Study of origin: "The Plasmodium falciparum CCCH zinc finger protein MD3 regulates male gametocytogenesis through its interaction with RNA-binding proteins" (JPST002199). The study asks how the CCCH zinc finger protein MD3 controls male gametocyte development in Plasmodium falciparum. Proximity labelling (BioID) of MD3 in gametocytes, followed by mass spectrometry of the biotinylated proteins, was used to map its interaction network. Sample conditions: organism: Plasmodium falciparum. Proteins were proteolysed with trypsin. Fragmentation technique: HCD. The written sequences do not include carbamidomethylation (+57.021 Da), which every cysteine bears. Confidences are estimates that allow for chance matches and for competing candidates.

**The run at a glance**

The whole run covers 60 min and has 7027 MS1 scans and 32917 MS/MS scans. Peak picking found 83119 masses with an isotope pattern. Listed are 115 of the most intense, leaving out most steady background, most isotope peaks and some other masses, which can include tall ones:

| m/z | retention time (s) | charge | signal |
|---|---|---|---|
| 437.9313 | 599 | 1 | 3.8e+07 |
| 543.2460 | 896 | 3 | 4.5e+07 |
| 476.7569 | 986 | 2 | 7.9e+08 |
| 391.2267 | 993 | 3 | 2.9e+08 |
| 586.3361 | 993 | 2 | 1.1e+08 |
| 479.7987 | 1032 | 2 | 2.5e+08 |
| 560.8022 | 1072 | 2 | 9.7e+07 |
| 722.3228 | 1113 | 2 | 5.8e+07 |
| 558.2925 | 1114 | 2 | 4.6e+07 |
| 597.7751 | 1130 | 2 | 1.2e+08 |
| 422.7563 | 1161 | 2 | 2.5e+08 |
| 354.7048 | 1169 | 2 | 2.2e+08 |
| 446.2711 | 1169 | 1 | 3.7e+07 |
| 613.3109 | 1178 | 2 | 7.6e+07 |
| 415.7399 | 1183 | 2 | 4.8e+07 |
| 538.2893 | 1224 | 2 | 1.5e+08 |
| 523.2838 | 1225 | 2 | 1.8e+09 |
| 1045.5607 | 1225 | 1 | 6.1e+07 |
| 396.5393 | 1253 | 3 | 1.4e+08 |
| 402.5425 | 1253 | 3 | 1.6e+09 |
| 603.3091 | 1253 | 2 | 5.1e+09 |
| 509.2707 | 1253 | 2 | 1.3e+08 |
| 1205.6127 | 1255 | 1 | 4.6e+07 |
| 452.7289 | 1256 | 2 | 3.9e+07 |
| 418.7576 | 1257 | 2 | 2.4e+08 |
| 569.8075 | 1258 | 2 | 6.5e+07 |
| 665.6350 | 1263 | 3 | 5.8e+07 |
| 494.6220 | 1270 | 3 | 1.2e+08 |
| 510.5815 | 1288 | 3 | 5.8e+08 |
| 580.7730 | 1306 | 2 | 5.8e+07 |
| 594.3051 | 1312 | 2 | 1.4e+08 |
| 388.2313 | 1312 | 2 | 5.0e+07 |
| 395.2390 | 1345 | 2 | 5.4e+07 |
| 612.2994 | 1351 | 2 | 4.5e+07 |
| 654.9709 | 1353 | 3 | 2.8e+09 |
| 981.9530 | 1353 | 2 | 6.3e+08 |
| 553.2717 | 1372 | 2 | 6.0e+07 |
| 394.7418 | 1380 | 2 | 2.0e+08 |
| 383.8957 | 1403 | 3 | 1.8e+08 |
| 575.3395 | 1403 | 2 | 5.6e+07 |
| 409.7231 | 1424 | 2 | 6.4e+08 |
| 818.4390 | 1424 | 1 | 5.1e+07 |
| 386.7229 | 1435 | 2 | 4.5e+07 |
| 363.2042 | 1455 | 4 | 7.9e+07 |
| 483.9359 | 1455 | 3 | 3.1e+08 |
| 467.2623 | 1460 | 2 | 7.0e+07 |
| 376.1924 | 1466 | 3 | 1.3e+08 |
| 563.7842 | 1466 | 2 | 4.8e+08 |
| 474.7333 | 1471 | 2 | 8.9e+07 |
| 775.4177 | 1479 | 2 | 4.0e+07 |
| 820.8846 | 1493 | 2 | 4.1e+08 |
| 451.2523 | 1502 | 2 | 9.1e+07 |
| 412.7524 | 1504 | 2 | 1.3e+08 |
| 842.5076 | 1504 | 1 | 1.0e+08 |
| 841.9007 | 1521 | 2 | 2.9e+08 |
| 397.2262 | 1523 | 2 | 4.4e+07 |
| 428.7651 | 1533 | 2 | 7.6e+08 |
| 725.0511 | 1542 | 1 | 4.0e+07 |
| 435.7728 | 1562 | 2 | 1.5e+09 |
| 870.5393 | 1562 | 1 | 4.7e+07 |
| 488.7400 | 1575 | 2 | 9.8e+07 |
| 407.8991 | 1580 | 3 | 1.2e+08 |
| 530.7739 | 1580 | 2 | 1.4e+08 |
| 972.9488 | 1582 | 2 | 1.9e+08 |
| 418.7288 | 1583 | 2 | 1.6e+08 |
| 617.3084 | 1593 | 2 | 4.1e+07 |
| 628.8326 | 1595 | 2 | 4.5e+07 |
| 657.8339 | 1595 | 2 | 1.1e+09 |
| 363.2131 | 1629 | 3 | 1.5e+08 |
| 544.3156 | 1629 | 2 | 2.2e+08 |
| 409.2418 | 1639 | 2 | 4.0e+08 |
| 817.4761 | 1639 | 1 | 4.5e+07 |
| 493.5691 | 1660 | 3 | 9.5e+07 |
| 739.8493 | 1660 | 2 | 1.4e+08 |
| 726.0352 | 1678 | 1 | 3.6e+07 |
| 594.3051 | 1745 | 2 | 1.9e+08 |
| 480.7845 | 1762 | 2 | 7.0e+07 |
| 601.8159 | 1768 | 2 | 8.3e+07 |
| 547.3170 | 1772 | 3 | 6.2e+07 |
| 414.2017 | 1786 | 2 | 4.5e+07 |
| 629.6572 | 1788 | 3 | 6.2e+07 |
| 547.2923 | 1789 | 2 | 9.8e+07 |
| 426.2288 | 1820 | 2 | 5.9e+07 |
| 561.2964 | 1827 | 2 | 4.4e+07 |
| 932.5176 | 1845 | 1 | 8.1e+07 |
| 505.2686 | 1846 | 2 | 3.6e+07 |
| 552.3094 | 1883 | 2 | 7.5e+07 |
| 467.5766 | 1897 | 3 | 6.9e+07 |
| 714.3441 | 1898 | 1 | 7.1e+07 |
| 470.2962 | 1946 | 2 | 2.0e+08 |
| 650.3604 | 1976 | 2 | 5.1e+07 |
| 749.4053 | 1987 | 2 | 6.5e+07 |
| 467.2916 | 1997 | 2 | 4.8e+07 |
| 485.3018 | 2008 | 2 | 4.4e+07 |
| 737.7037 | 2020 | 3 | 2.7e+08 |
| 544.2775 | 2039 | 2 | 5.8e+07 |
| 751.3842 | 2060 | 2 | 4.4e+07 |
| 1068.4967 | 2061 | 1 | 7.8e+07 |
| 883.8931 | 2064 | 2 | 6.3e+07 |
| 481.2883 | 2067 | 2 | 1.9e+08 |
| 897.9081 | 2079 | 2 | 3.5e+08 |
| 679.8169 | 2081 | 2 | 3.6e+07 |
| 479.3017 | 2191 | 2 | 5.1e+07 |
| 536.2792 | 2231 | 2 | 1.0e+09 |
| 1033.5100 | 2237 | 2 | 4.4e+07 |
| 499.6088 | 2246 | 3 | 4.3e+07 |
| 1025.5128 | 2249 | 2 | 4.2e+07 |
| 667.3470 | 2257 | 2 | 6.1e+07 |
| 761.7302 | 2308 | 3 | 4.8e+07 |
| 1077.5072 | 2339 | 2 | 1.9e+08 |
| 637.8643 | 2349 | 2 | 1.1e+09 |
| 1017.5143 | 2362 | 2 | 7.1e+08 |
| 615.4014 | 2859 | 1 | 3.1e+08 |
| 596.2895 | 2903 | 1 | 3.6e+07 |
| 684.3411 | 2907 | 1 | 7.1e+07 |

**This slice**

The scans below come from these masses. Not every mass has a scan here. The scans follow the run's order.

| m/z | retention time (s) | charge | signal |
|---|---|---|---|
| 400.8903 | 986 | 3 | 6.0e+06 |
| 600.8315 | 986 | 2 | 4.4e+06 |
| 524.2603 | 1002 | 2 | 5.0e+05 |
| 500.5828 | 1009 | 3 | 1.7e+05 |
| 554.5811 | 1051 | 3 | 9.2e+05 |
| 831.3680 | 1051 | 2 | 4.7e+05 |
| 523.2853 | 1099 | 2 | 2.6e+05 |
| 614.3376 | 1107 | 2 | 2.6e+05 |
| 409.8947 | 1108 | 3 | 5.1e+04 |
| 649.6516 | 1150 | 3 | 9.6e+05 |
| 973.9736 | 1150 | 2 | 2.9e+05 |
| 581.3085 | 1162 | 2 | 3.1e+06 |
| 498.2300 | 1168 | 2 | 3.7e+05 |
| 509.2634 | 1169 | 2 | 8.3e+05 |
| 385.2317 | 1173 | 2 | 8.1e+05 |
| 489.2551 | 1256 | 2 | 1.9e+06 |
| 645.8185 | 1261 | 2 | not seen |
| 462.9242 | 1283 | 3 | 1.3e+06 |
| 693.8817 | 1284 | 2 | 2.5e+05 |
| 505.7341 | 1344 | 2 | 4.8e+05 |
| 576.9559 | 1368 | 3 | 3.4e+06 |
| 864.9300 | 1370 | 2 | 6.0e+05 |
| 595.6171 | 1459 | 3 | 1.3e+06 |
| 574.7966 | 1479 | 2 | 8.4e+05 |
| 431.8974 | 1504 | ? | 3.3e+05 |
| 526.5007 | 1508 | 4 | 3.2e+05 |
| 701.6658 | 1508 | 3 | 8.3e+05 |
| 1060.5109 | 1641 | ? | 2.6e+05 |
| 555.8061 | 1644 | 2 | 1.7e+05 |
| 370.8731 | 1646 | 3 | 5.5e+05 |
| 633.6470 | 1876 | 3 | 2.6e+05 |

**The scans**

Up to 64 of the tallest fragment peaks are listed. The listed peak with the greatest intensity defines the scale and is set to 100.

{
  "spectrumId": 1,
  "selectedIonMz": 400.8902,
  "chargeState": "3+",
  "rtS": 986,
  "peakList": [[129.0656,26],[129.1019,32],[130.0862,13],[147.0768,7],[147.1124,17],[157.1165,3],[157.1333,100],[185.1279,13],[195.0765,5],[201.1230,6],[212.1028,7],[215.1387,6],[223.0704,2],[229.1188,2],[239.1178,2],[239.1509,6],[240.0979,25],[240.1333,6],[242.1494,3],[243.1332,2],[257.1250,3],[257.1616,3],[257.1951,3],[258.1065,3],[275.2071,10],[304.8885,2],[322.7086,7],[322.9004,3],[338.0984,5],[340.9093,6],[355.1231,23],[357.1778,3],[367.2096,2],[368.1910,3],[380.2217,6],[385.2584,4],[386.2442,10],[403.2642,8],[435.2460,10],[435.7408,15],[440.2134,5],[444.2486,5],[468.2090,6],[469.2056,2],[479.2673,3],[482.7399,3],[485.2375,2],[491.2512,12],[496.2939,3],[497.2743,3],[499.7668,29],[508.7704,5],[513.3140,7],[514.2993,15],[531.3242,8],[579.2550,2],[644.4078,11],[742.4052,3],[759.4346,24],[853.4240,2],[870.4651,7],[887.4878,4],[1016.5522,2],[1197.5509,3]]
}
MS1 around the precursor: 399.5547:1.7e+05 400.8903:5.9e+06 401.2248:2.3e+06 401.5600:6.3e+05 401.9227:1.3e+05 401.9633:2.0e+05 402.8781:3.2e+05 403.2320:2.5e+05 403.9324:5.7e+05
Assigned peaks: {"y1": 147.11, "y2": 275.21, "y3": 403.26, "y4": 531.32, "y5": 644.41, "y5(2+)": 322.71, "y6": 759.43, "y6(2+)": 380.22, "y7": 887.49, "y7(2+)": 444.25, "y8(2+)": 508.77, "b2": 185.13, "y1-H2O": 129.10, "y1-NH3": 130.09, "y2-H2O": 257.20, "y4-H2O": 513.31, "y4-NH3": 514.30, "y6-NH3": 742.41, "y7-NH3": 870.47, "y7-H2O(2+)": 435.25, "y7-NH3(2+)": 435.74, "y8-H2O(2+)": 499.77, "a2": 157.13, "internal DL-CO": 201.12, "internal IE-CO": 215.14, "internal DL": 229.12, "internal EQ-H2O": 240.10, "internal LQ": 242.15, "internal IE": 243.13, "internal QQ": 257.13, "internal QK": 257.16, "internal EQ": 258.11, "internal QDL": 357.18, "internal QDLQ": 485.24}
Peptide call: AIEQDLQQKK (secure)

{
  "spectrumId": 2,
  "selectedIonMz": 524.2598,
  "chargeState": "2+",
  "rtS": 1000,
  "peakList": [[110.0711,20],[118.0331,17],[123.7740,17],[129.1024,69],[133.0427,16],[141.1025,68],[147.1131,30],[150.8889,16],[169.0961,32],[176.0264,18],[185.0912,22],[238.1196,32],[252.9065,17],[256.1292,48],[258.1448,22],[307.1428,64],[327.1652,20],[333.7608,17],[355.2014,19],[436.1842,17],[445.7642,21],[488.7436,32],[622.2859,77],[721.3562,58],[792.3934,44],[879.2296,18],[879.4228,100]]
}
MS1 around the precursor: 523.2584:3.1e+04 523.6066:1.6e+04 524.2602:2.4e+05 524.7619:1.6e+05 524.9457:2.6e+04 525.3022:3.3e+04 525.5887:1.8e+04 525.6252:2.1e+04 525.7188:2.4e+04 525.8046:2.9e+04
Assigned peaks: {"y1": 147.11, "y2": 307.14, "y3": 436.18, "y5": 622.29, "y6": 721.36, "y7": 792.39, "y8": 879.42, "y9(2+)": 488.74, "b2": 169.10, "b3": 256.13, "b4": 327.17, "y1-H2O": 129.10, "b3-H2O": 238.12, "a2": 141.10, "internal PS": 185.09, "internal SAV": 258.14, "Imm-C(cam)": 133.04}
Peptide call: APSAVVSECK (secure)

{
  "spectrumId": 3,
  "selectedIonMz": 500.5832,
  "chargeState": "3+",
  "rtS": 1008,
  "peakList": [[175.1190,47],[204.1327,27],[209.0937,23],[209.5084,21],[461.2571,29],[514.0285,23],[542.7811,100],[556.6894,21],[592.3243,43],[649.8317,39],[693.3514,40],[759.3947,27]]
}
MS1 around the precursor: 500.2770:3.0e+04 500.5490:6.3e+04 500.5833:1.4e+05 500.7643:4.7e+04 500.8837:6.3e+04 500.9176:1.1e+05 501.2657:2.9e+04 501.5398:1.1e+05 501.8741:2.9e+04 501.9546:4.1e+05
Assigned peaks: {"y1": 175.12, "y7(2+)": 461.26, "y8(2+)": 542.78, "y9(2+)": 592.32, "y10(2+)": 649.83, "y11(2+)": 693.35}
Peptide call: NSDVYRPINEHR (secure)

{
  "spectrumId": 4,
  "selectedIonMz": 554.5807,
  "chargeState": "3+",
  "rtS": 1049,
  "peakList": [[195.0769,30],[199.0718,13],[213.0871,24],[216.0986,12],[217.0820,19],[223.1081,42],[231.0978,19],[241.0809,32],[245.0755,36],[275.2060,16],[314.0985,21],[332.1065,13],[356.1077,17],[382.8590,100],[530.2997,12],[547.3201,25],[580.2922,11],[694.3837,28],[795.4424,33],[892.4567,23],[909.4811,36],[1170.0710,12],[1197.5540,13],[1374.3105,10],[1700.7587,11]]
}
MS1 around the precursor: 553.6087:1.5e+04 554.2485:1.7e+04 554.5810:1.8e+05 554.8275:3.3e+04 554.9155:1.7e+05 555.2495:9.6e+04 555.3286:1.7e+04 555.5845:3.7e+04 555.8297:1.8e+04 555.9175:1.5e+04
Assigned peaks: {"y2": 275.21, "y5": 547.32, "y6": 694.38, "y7": 795.44, "y8": 909.48, "y10(2+)": 580.29, "y5-NH3": 530.30, "y8-NH3": 892.46, "b2-H2O": 241.08, "b3-H2O": 356.11, "a2": 231.10, "internal ES-H2O": 199.07, "internal NT": 216.10, "internal ES": 217.08, "internal ED": 245.08, "internal DES-H2O": 314.10, "internal DES": 332.11}
Peptide call: EEDESYNTFNGTKK (probable)

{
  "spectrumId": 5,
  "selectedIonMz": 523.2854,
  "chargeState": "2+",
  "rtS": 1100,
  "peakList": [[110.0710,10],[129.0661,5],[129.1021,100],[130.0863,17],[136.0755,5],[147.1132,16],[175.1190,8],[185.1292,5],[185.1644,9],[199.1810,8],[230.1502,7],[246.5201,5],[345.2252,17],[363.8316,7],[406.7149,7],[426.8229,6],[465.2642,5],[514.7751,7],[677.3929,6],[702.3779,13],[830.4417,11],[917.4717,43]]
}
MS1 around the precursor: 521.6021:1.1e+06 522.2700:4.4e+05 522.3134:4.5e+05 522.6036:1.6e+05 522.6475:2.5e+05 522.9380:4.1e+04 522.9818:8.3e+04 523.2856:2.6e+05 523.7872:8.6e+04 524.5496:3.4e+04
Assigned peaks: {"y1": 175.12, "y3": 345.23, "y6": 702.38, "y7": 830.44, "y8": 917.47, "y7-H2O(2+)": 406.71, "precursor-NH3(2+)": 514.78}
Peptide call: KSQELDGLR (secure)

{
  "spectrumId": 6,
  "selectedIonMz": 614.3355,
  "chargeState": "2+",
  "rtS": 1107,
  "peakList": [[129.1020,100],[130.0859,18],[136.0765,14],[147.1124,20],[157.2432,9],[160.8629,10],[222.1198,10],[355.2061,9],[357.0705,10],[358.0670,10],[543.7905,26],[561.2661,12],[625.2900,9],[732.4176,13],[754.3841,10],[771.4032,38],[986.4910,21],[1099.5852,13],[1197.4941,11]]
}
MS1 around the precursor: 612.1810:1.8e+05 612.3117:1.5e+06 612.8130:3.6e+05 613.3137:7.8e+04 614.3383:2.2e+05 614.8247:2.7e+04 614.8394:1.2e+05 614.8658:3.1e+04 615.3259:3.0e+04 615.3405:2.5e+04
Assigned peaks: {"y1": 147.11, "y5": 561.27, "y7": 771.40, "y9": 986.49, "y10": 1099.59, "y1-H2O": 129.10, "y1-NH3": 130.09, "y7-NH3": 754.38}
Peptide call: KLNTPLGNNEK (probable)

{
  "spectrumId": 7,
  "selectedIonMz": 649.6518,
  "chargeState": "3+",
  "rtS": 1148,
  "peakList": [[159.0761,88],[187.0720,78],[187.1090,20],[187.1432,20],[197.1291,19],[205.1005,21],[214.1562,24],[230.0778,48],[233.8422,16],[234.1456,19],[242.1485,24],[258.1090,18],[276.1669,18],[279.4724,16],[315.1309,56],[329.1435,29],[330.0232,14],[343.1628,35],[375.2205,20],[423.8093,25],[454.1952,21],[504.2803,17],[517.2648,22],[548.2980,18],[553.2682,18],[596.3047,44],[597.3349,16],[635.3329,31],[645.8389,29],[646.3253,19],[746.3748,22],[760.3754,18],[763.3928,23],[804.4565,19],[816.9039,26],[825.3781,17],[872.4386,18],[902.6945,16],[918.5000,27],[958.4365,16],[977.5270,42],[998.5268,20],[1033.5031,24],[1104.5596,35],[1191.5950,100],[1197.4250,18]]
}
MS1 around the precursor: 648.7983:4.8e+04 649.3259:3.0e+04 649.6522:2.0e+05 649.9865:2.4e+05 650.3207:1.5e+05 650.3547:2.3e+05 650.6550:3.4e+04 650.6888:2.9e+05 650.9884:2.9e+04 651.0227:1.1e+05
Assigned peaks: {"y7": 804.46, "y8": 918.50, "y9(2+)": 517.26, "y10": 1104.56, "y11": 1191.60, "y11(2+)": 596.30, "y12(2+)": 645.84, "y14(2+)": 760.38, "y15(2+)": 816.90, "b2": 187.07, "b3": 315.13, "y16-NH3(2+)": 872.44, "b8-H2O": 825.38, "a2": 159.08, "internal VS": 187.11, "internal QL-CO": 214.16, "internal ND": 230.08, "internal QL": 242.15, "internal EQ": 258.11, "internal NDV": 329.14, "internal LND": 343.16}
Peptide call: GEQLNDVSADNNTSNKLK (secure)

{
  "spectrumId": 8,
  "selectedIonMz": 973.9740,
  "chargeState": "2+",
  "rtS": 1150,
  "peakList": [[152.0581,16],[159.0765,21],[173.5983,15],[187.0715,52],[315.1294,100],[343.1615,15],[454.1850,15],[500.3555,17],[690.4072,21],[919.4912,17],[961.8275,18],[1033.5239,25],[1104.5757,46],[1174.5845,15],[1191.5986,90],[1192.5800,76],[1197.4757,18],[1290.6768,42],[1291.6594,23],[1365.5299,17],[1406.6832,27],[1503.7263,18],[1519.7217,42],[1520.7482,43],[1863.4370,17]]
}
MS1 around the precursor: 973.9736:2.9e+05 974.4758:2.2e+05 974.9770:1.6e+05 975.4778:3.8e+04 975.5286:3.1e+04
Same neutral mass as scan 7, in a different charge state and at about the same time. The peaks in common include that scan's b2, b3, y10 and y11.
Assigned peaks: {"y6": 690.41, "y9": 1033.52, "y10": 1104.58, "y11": 1191.60, "y12": 1290.68, "y14": 1519.72, "b2": 187.07, "b3": 315.13, "y11-NH3": 1174.58, "a2": 159.08, "internal LND": 343.16}
Peptide call: GEQLNDVSADNNTSNKLK (probable)

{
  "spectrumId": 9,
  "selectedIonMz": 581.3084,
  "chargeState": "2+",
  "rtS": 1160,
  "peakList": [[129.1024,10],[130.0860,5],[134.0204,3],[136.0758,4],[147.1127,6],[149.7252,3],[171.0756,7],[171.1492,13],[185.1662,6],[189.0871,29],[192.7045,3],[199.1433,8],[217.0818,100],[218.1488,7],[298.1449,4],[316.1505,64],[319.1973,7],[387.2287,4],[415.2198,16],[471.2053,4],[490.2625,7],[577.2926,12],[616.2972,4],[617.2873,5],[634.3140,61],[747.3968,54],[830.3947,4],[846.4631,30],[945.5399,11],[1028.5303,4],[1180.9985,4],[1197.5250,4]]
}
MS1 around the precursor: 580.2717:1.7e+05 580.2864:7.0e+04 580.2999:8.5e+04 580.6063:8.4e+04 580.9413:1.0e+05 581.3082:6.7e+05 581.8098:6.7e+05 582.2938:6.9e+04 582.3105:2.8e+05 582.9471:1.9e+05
Assigned peaks: {"y1": 147.11, "y2": 218.15, "y3": 319.20, "y5": 490.26, "y6": 577.29, "y7": 634.31, "y8": 747.40, "y9": 846.46, "y10": 945.54, "b2": 217.08, "b3": 316.15, "b4": 415.22, "y1-H2O": 129.10, "y1-NH3": 130.09, "y7-H2O": 616.30, "y7-NH3": 617.29, "a2": 189.09, "internal VV-CO": 171.15, "internal VV": 199.14}
Peptide call: SEVVIGSGNTAK (secure)

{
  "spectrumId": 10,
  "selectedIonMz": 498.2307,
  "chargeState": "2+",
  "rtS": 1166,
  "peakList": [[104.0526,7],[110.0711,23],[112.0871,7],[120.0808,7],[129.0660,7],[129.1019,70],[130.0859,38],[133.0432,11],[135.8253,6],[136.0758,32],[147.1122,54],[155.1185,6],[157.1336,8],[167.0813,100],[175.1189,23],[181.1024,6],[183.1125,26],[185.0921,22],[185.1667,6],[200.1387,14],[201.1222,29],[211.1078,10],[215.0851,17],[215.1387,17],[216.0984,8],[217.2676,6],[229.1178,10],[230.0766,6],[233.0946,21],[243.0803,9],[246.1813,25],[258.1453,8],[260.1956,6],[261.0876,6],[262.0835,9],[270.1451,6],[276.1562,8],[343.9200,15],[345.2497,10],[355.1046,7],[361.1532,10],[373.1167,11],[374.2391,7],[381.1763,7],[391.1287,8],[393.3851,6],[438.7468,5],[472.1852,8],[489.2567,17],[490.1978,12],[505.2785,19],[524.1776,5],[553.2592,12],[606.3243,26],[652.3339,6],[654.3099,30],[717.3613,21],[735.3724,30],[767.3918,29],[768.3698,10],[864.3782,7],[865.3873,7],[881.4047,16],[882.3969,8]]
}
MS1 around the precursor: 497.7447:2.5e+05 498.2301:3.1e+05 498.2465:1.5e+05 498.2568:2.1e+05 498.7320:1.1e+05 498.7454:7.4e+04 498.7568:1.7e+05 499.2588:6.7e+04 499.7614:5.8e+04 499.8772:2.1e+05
Assigned peaks: {"y1": 147.11, "y2": 246.18, "y3": 345.25, "y4": 505.28, "y5": 606.32, "y6": 735.37, "b2": 261.09, "y1-H2O": 129.10, "y1-NH3": 130.09, "y6-H2O": 717.36, "b2-H2O": 243.08, "a2": 233.09, "internal TCV": 361.15, "internal ETC-H2O": 373.12, "internal ETC": 391.13, "internal ETCV": 490.20, "Imm-M": 104.05, "Imm-C(cam)": 133.04}
Peptide call: EMETCVVK (secure)

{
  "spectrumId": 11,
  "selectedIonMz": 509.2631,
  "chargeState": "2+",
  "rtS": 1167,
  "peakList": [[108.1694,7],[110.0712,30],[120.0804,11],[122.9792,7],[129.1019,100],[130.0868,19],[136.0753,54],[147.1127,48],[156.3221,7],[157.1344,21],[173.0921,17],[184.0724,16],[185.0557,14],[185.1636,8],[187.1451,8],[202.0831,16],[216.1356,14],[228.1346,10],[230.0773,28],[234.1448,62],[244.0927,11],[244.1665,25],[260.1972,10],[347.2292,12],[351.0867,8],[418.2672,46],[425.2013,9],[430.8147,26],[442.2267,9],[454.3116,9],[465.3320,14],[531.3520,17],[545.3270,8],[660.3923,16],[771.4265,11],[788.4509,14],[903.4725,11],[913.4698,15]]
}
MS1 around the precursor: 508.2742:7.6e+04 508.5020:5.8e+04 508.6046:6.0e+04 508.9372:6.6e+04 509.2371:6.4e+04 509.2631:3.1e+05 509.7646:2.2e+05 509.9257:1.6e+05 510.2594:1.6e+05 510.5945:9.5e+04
Assigned peaks: {"y1": 147.11, "y2": 234.14, "y3": 347.23, "y4": 418.27, "y5": 531.35, "y6": 660.39, "y7": 788.45, "y8": 903.47, "b2": 230.08, "y1-H2O": 129.10, "y1-NH3": 130.09, "y2-H2O": 216.14, "y7-NH3": 771.43, "a2": 202.08, "internal DQ": 244.09, "internal QEIA": 442.23}
Peptide call: NDQEIAISK (secure)

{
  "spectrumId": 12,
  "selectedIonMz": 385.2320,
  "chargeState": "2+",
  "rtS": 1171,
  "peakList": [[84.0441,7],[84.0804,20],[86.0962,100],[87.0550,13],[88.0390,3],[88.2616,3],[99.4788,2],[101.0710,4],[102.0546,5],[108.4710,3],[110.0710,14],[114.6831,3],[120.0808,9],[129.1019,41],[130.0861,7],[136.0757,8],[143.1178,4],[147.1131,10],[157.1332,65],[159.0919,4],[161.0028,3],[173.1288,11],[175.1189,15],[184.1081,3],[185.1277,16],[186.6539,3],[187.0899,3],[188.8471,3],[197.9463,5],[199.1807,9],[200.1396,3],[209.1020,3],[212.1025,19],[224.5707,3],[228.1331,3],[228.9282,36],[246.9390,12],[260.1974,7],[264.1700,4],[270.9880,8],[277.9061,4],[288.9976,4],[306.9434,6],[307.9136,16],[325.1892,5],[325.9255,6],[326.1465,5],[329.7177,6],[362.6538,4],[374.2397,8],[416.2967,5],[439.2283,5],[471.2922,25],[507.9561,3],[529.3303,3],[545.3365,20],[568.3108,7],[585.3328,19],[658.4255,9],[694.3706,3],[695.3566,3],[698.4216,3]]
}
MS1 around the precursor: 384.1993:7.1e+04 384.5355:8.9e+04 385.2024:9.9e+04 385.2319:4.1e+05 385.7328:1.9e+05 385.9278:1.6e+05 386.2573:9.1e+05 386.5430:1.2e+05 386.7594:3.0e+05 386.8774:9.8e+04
Assigned peaks: {"y1": 147.11, "y2": 260.20, "y3": 374.24, "y4": 471.29, "y5": 585.33, "y6": 698.42, "b2": 185.13, "y1-H2O": 129.10, "y1-NH3": 130.09, "y5-NH3": 568.31, "a2": 157.13, "internal NP-CO": 184.11, "internal LN-CO": 200.14, "internal NP": 212.10, "internal LN": 228.13, "internal LNP": 325.19, "internal NPN": 326.15, "internal LNPN": 439.23, "Imm-K-NH3": 84.08, "Imm-L/I": 86.10, "Imm-N": 87.06}
Peptide call: ALNPNLK (probable)

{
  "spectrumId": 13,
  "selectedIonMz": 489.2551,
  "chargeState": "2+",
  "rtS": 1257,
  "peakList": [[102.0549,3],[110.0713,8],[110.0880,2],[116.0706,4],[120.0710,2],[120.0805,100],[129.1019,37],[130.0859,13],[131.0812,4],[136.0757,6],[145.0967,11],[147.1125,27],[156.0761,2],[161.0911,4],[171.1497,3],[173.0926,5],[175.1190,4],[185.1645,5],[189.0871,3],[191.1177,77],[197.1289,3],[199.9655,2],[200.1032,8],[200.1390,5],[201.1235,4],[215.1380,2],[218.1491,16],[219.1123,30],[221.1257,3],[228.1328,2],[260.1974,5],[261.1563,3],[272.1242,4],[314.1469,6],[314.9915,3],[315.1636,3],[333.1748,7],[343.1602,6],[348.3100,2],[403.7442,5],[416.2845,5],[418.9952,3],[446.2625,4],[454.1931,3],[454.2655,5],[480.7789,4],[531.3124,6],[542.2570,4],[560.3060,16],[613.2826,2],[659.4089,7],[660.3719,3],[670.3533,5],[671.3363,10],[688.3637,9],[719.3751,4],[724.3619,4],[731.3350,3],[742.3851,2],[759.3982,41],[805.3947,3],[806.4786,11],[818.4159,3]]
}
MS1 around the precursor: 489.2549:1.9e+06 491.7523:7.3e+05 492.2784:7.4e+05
Assigned peaks: {"y1": 147.11, "y2": 218.15, "y3": 333.17, "y4": 446.26, "y5": 560.31, "y6": 688.36, "y7": 759.40, "b2": 219.11, "y1-H2O": 129.10, "y1-NH3": 130.09, "y2-H2O": 200.14, "y2-NH3": 201.12, "y3-H2O": 315.16, "y6-H2O": 670.35, "y6-NH3": 671.34, "a2": 191.12, "internal AQ": 200.10, "internal NL": 228.13, "internal AQN": 314.15, "internal NLD": 343.16, "Imm-F": 120.08}
Peptide call: AFAQNLDAK (secure)

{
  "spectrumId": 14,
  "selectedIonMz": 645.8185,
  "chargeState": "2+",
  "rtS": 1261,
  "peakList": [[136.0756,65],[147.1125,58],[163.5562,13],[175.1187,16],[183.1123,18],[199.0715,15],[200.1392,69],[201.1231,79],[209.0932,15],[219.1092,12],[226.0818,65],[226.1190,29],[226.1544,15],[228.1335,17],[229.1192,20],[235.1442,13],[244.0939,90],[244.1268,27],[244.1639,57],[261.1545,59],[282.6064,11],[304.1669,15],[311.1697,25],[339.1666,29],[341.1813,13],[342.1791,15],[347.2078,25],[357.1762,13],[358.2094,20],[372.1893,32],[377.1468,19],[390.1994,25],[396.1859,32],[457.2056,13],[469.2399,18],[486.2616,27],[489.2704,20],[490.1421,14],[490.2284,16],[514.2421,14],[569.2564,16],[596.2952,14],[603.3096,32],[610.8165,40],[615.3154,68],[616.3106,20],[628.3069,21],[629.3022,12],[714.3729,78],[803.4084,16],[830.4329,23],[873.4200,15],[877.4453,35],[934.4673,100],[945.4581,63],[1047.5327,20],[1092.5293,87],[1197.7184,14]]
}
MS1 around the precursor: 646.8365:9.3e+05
Assigned peaks: {"y1": 147.11, "y2": 244.16, "y3": 358.21, "y4": 486.26, "y5": 615.32, "y6": 714.37, "y7": 877.45, "y8": 934.47, "y9": 1047.53, "b2": 244.09, "b3": 357.18, "y2-H2O": 226.15, "y3-NH3": 341.18, "y4-NH3": 469.24, "b2-H2O": 226.08, "b3-H2O": 339.17, "b4-H2O": 396.19, "internal NL-CO": 200.14, "internal VE-CO": 201.12, "internal NL": 228.13, "internal VE": 229.12, "Imm-Y": 136.08}
Peptide call: ENLGYVEQNPK (secure)

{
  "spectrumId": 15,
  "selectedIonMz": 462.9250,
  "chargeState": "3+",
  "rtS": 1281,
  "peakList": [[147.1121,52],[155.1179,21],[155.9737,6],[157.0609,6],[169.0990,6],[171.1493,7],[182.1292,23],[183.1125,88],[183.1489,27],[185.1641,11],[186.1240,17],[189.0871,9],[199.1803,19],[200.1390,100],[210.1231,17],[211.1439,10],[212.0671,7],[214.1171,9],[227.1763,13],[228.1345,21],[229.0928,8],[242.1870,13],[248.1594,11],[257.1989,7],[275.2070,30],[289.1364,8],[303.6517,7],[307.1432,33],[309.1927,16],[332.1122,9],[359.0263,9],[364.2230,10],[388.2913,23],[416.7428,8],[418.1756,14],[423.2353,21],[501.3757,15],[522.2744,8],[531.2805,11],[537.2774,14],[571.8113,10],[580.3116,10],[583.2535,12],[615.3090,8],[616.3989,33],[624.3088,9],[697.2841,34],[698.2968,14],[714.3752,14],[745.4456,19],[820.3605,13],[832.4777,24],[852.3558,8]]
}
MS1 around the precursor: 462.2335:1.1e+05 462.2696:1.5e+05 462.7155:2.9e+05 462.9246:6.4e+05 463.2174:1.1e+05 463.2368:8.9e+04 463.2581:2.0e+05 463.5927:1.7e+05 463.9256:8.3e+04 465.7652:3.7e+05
Assigned peaks: {"y1": 147.11, "y2": 275.21, "y3": 388.29, "y4": 501.38, "y5": 616.40, "y6": 745.45, "y7": 832.48, "y7(2+)": 416.74, "y10(2+)": 580.31, "b2": 228.13, "y2-H2O": 257.20, "y6-H2O(2+)": 364.22, "y9-NH3(2+)": 522.27, "y10-NH3(2+)": 571.81, "b2-H2O": 210.12, "b3-H2O": 309.19, "b4-H2O": 423.24, "b5-H2O": 537.28, "b6-H2O": 624.31, "a2": 200.14, "internal VN-CO": 186.12, "internal IL-CO": 199.18, "internal VN": 214.12, "internal IL": 227.18, "internal NN": 229.09, "internal LK": 242.19}
Peptide call: QVVNNSEDILKK (secure)

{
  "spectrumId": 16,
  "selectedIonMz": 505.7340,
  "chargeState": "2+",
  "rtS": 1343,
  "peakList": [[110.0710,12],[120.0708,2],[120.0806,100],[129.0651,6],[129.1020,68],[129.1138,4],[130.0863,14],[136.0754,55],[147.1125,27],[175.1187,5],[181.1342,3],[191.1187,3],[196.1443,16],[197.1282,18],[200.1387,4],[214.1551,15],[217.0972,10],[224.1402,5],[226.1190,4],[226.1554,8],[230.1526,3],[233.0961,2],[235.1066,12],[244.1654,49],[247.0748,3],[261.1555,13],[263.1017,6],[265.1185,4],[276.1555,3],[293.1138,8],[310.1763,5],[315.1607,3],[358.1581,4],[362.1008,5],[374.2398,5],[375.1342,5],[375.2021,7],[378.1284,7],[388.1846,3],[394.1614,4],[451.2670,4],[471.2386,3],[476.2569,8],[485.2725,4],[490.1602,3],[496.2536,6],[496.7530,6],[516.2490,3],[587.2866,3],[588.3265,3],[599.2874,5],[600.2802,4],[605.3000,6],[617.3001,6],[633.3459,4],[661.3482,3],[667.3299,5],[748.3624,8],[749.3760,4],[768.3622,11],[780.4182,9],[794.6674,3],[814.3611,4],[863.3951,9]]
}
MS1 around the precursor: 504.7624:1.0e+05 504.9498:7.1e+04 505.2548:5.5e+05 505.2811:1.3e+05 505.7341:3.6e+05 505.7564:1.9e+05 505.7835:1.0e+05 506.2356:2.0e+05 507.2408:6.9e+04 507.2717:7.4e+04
Assigned peaks: {"y1": 147.11, "y2": 261.16, "y3": 374.24, "y5": 633.35, "y6": 748.36, "y7": 863.40, "b2": 263.10, "b3": 378.13, "y1-H2O": 129.10, "y1-NH3": 130.09, "y4-NH3": 485.27, "a2": 235.11, "internal DDM": 362.10, "internal DMQ": 375.13, "internal DDMQ": 490.16, "Imm-F": 120.08}
Peptide call: FDDMQINK (secure)

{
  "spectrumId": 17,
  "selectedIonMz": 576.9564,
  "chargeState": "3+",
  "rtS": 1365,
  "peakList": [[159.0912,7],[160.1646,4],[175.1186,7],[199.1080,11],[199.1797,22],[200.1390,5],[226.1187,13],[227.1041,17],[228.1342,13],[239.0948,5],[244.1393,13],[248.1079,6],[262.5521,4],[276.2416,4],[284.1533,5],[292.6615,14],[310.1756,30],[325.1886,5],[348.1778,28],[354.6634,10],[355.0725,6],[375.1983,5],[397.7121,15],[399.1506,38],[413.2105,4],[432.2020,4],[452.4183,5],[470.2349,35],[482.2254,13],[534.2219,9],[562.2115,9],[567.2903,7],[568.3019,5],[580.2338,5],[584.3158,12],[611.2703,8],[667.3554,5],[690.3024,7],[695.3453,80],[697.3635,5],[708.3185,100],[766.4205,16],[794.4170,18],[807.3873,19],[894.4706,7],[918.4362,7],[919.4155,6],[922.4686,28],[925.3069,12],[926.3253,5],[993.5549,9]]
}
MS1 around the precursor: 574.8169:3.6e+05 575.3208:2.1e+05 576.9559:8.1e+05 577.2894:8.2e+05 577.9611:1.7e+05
Assigned peaks: {"y2": 310.18, "y4": 482.23, "y5": 611.27, "y6": 708.32, "y6(2+)": 354.66, "y7": 807.39, "b2": 244.14, "b4": 470.23, "b5": 567.29, "b6": 695.35, "b6(2+)": 348.18, "b7": 794.42, "b7(2+)": 397.71, "b8": 922.47, "y6-H2O": 690.30, "b4-NH3(2+)": 227.10, "a6": 667.36, "a7": 766.42, "internal QV-CO": 200.14, "internal PQ": 226.12, "internal QV": 228.13, "internal PQV": 325.19, "internal PEGD": 399.15, "internal PEGDY": 562.21}
Peptide call: SRPEPQVQVPEGDYK (secure)

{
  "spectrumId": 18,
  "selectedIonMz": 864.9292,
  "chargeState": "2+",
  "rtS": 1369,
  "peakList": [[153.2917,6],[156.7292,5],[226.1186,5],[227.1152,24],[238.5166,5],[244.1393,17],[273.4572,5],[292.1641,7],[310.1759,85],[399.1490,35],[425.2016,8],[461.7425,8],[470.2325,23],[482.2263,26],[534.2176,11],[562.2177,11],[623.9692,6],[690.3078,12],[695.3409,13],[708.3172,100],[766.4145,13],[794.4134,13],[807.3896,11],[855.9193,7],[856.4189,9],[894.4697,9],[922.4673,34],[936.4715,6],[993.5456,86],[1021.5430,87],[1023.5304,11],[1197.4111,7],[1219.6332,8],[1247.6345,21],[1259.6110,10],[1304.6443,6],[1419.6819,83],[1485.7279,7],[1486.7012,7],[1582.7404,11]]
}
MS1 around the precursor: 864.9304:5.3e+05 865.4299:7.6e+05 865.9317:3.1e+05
Same neutral mass as scan 17, at another charge and at about the same time. The peaks in common include scan 17's b4, b6, b7, b8, y2, y4, y6 and y7.
Assigned peaks: {"y2": 310.18, "y3": 425.20, "y4": 482.23, "y6": 708.32, "y7": 807.39, "y11": 1259.61, "y13": 1485.73, "b2": 244.14, "b4": 470.23, "b6": 695.34, "b7": 794.41, "b8": 922.47, "b8(2+)": 461.74, "b9": 1021.54, "b11": 1247.63, "b12": 1304.64, "b13": 1419.68, "b14": 1582.74, "y2-H2O": 292.16, "y6-H2O": 690.31, "b2-NH3": 227.12, "a7": 766.41, "a9": 993.55, "a11": 1219.63, "precursor-H2O(2+)": 855.92, "precursor-NH3(2+)": 856.42, "internal PQ": 226.12, "internal PEGD": 399.15}
Peptide call: SRPEPQVQVPEGDYK (secure)

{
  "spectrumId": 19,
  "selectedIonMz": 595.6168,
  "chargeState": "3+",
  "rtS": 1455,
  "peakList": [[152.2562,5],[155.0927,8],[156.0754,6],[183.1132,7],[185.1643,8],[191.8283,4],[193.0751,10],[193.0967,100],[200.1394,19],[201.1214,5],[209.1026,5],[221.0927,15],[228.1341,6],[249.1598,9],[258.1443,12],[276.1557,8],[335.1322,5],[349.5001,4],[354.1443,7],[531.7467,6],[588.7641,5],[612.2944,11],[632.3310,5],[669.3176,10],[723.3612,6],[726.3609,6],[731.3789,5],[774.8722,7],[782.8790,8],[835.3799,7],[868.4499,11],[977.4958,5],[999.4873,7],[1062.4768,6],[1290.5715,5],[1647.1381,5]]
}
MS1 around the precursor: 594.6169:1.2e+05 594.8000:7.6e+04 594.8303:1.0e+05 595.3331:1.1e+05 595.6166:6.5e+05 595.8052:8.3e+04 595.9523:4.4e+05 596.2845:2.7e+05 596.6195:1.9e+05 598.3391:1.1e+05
Assigned peaks: {"y2": 276.16, "y5": 632.33, "y6": 731.38, "y7": 868.45, "y8": 999.49, "y10(2+)": 612.29, "y11(2+)": 669.32, "y13(2+)": 782.88, "b2": 221.09, "b3": 335.13, "y2-H2O": 258.14, "a2": 193.10, "internal NL-CO": 200.14, "internal NL": 228.13}
Peptide call: GYNLNSHMHVENIEK (secure)

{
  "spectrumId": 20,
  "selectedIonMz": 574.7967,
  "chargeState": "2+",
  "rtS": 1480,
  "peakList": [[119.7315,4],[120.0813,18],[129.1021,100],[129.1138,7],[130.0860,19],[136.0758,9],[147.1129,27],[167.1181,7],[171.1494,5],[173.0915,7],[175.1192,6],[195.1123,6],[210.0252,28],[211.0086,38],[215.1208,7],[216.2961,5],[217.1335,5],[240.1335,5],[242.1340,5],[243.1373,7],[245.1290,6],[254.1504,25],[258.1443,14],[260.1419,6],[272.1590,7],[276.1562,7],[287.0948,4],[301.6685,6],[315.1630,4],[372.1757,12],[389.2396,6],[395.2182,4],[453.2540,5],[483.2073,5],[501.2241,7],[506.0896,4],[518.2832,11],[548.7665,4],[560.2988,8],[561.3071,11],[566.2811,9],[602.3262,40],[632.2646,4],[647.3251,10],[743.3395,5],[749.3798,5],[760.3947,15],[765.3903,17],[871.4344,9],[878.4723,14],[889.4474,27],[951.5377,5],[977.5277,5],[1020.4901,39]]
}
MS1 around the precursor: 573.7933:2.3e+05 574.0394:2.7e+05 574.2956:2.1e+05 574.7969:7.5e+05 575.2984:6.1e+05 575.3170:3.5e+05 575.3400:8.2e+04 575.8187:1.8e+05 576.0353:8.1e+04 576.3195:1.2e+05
Assigned peaks: {"y1": 147.11, "y2": 276.16, "y3": 389.24, "y4": 518.28, "y5": 647.33, "y7": 889.45, "y8": 1020.49, "b2": 260.14, "y1-H2O": 129.10, "y1-NH3": 130.09, "y2-H2O": 258.14, "y5-H2O(2+)": 315.16, "y7-H2O": 871.43, "b2-H2O": 242.13, "precursor-NH3(2+)": 566.28, "internal ELE": 372.18}
Peptide call: KMELEELEK (secure)
Likely co-fragmented peptide: ATVLYPATTGR (2+), giving b2 173.09, y1 175.12, b3 272.16, y6 602.33, y7 765.39, y8 878.47

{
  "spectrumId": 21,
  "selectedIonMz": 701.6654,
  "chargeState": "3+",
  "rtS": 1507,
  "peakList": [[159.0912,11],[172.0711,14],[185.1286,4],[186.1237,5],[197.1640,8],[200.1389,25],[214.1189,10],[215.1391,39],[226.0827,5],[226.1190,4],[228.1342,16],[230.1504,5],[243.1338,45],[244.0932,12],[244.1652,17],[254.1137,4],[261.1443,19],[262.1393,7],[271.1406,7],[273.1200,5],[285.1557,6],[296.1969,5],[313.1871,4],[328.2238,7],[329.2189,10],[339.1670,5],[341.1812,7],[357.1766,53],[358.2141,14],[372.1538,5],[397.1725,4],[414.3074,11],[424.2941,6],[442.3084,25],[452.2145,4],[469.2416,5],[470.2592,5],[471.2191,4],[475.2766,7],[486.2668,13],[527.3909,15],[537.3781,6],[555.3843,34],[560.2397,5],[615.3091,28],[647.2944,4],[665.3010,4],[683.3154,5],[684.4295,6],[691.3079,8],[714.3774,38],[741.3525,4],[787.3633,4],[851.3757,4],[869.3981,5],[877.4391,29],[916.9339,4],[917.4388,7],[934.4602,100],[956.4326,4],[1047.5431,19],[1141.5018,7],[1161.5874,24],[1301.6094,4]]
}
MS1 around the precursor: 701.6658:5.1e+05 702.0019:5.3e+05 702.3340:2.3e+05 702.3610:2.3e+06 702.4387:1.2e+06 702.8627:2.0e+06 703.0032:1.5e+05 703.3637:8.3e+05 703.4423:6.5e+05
Assigned peaks: {"y2": 262.14, "y6": 741.35, "y16(2+)": 916.93, "b2": 172.07, "b3": 271.14, "b8": 851.38, "b3-NH3": 254.11, "y16(2+) iso1": 917.44}
Peptide call: NGVNVDDHNLNGLHNLDDK (probable)

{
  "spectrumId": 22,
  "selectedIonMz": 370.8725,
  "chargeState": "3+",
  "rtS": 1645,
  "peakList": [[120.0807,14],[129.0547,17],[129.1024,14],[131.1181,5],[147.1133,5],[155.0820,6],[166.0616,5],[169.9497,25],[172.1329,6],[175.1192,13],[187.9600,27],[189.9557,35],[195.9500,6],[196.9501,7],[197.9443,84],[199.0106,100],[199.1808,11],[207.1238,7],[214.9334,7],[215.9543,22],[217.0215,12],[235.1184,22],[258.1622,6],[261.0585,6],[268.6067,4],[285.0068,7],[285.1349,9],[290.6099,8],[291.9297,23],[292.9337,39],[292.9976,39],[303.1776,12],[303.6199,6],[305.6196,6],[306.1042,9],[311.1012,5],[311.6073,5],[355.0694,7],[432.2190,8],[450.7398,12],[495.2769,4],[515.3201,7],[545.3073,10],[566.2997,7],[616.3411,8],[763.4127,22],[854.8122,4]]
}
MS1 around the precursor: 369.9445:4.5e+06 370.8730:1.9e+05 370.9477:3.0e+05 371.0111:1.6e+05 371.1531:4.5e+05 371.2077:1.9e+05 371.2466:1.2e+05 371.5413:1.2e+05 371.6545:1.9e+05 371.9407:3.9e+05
Assigned peaks: {"y1": 175.12, "y2": 303.18, "y3": 432.22, "y4": 545.31, "y5": 616.34, "y6": 763.41, "y7(2+)": 450.74, "b4": 495.28, "b5": 566.30, "Imm-F": 120.08}
Peptide call: LPHFAIEQR (secure)

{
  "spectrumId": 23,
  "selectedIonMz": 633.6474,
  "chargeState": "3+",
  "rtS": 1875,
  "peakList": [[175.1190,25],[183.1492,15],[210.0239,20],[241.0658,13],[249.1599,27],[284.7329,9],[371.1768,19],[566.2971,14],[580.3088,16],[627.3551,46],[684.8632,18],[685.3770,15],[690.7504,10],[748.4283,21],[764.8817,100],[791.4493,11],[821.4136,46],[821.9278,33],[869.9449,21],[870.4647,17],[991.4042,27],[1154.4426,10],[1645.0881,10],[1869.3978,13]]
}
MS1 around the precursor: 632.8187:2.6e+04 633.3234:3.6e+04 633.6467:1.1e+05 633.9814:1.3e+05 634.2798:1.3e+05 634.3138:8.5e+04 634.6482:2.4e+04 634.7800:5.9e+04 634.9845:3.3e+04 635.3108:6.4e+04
Assigned peaks: {"y1": 175.12, "y6": 748.43, "y10(2+)": 627.36, "y11(2+)": 684.86, "y12(2+)": 764.88, "y13(2+)": 821.41, "y14(2+)": 869.94, "b3": 371.18}
Peptide call: CPICDSYVRPYTLVR (secure)

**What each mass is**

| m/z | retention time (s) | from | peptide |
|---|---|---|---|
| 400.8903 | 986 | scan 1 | AIEQDLQQKK |
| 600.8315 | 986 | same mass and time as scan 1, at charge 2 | AIEQDLQQKK |
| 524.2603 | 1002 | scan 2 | APSAVVSECK |
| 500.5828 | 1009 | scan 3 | NSDVYRPINEHR |
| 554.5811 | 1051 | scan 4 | EEDESYNTFNGTKK |
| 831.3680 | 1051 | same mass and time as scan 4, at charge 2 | EEDESYNTFNGTKK |
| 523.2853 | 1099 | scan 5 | KSQELDGLR |
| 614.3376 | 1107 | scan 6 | KLNTPLGNNEK |
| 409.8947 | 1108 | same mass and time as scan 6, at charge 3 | KLNTPLGNNEK |
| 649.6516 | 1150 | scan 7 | GEQLNDVSADNNTSNKLK |
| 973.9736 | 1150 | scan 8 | GEQLNDVSADNNTSNKLK |
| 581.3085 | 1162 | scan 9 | SEVVIGSGNTAK |
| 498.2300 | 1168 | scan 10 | EMETCVVK |
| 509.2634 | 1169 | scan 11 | NDQEIAISK |
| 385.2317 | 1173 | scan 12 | ALNPNLK |
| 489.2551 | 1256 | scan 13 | AFAQNLDAK |
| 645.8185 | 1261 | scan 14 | ENLGYVEQNPK |
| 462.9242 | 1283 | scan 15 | QVVNNSEDILKK |
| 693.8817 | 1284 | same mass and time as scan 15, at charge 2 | QVVNNSEDILKK |
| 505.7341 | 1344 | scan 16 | FDDMQINK |
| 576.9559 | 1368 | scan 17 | SRPEPQVQVPEGDYK |
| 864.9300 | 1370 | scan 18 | SRPEPQVQVPEGDYK |
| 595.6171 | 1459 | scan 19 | GYNLNSHMHVENIEK |
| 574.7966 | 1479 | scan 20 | KMELEELEK |
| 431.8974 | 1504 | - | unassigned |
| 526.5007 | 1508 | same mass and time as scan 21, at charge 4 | NGVNVDDHNLNGLHNLDDK |
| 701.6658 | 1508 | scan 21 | NGVNVDDHNLNGLHNLDDK |
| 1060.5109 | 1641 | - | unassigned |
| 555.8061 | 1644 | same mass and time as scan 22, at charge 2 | LPHFAIEQR |
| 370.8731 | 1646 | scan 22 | LPHFAIEQR |
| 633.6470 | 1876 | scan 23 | CPICDSYVRPYTLVR |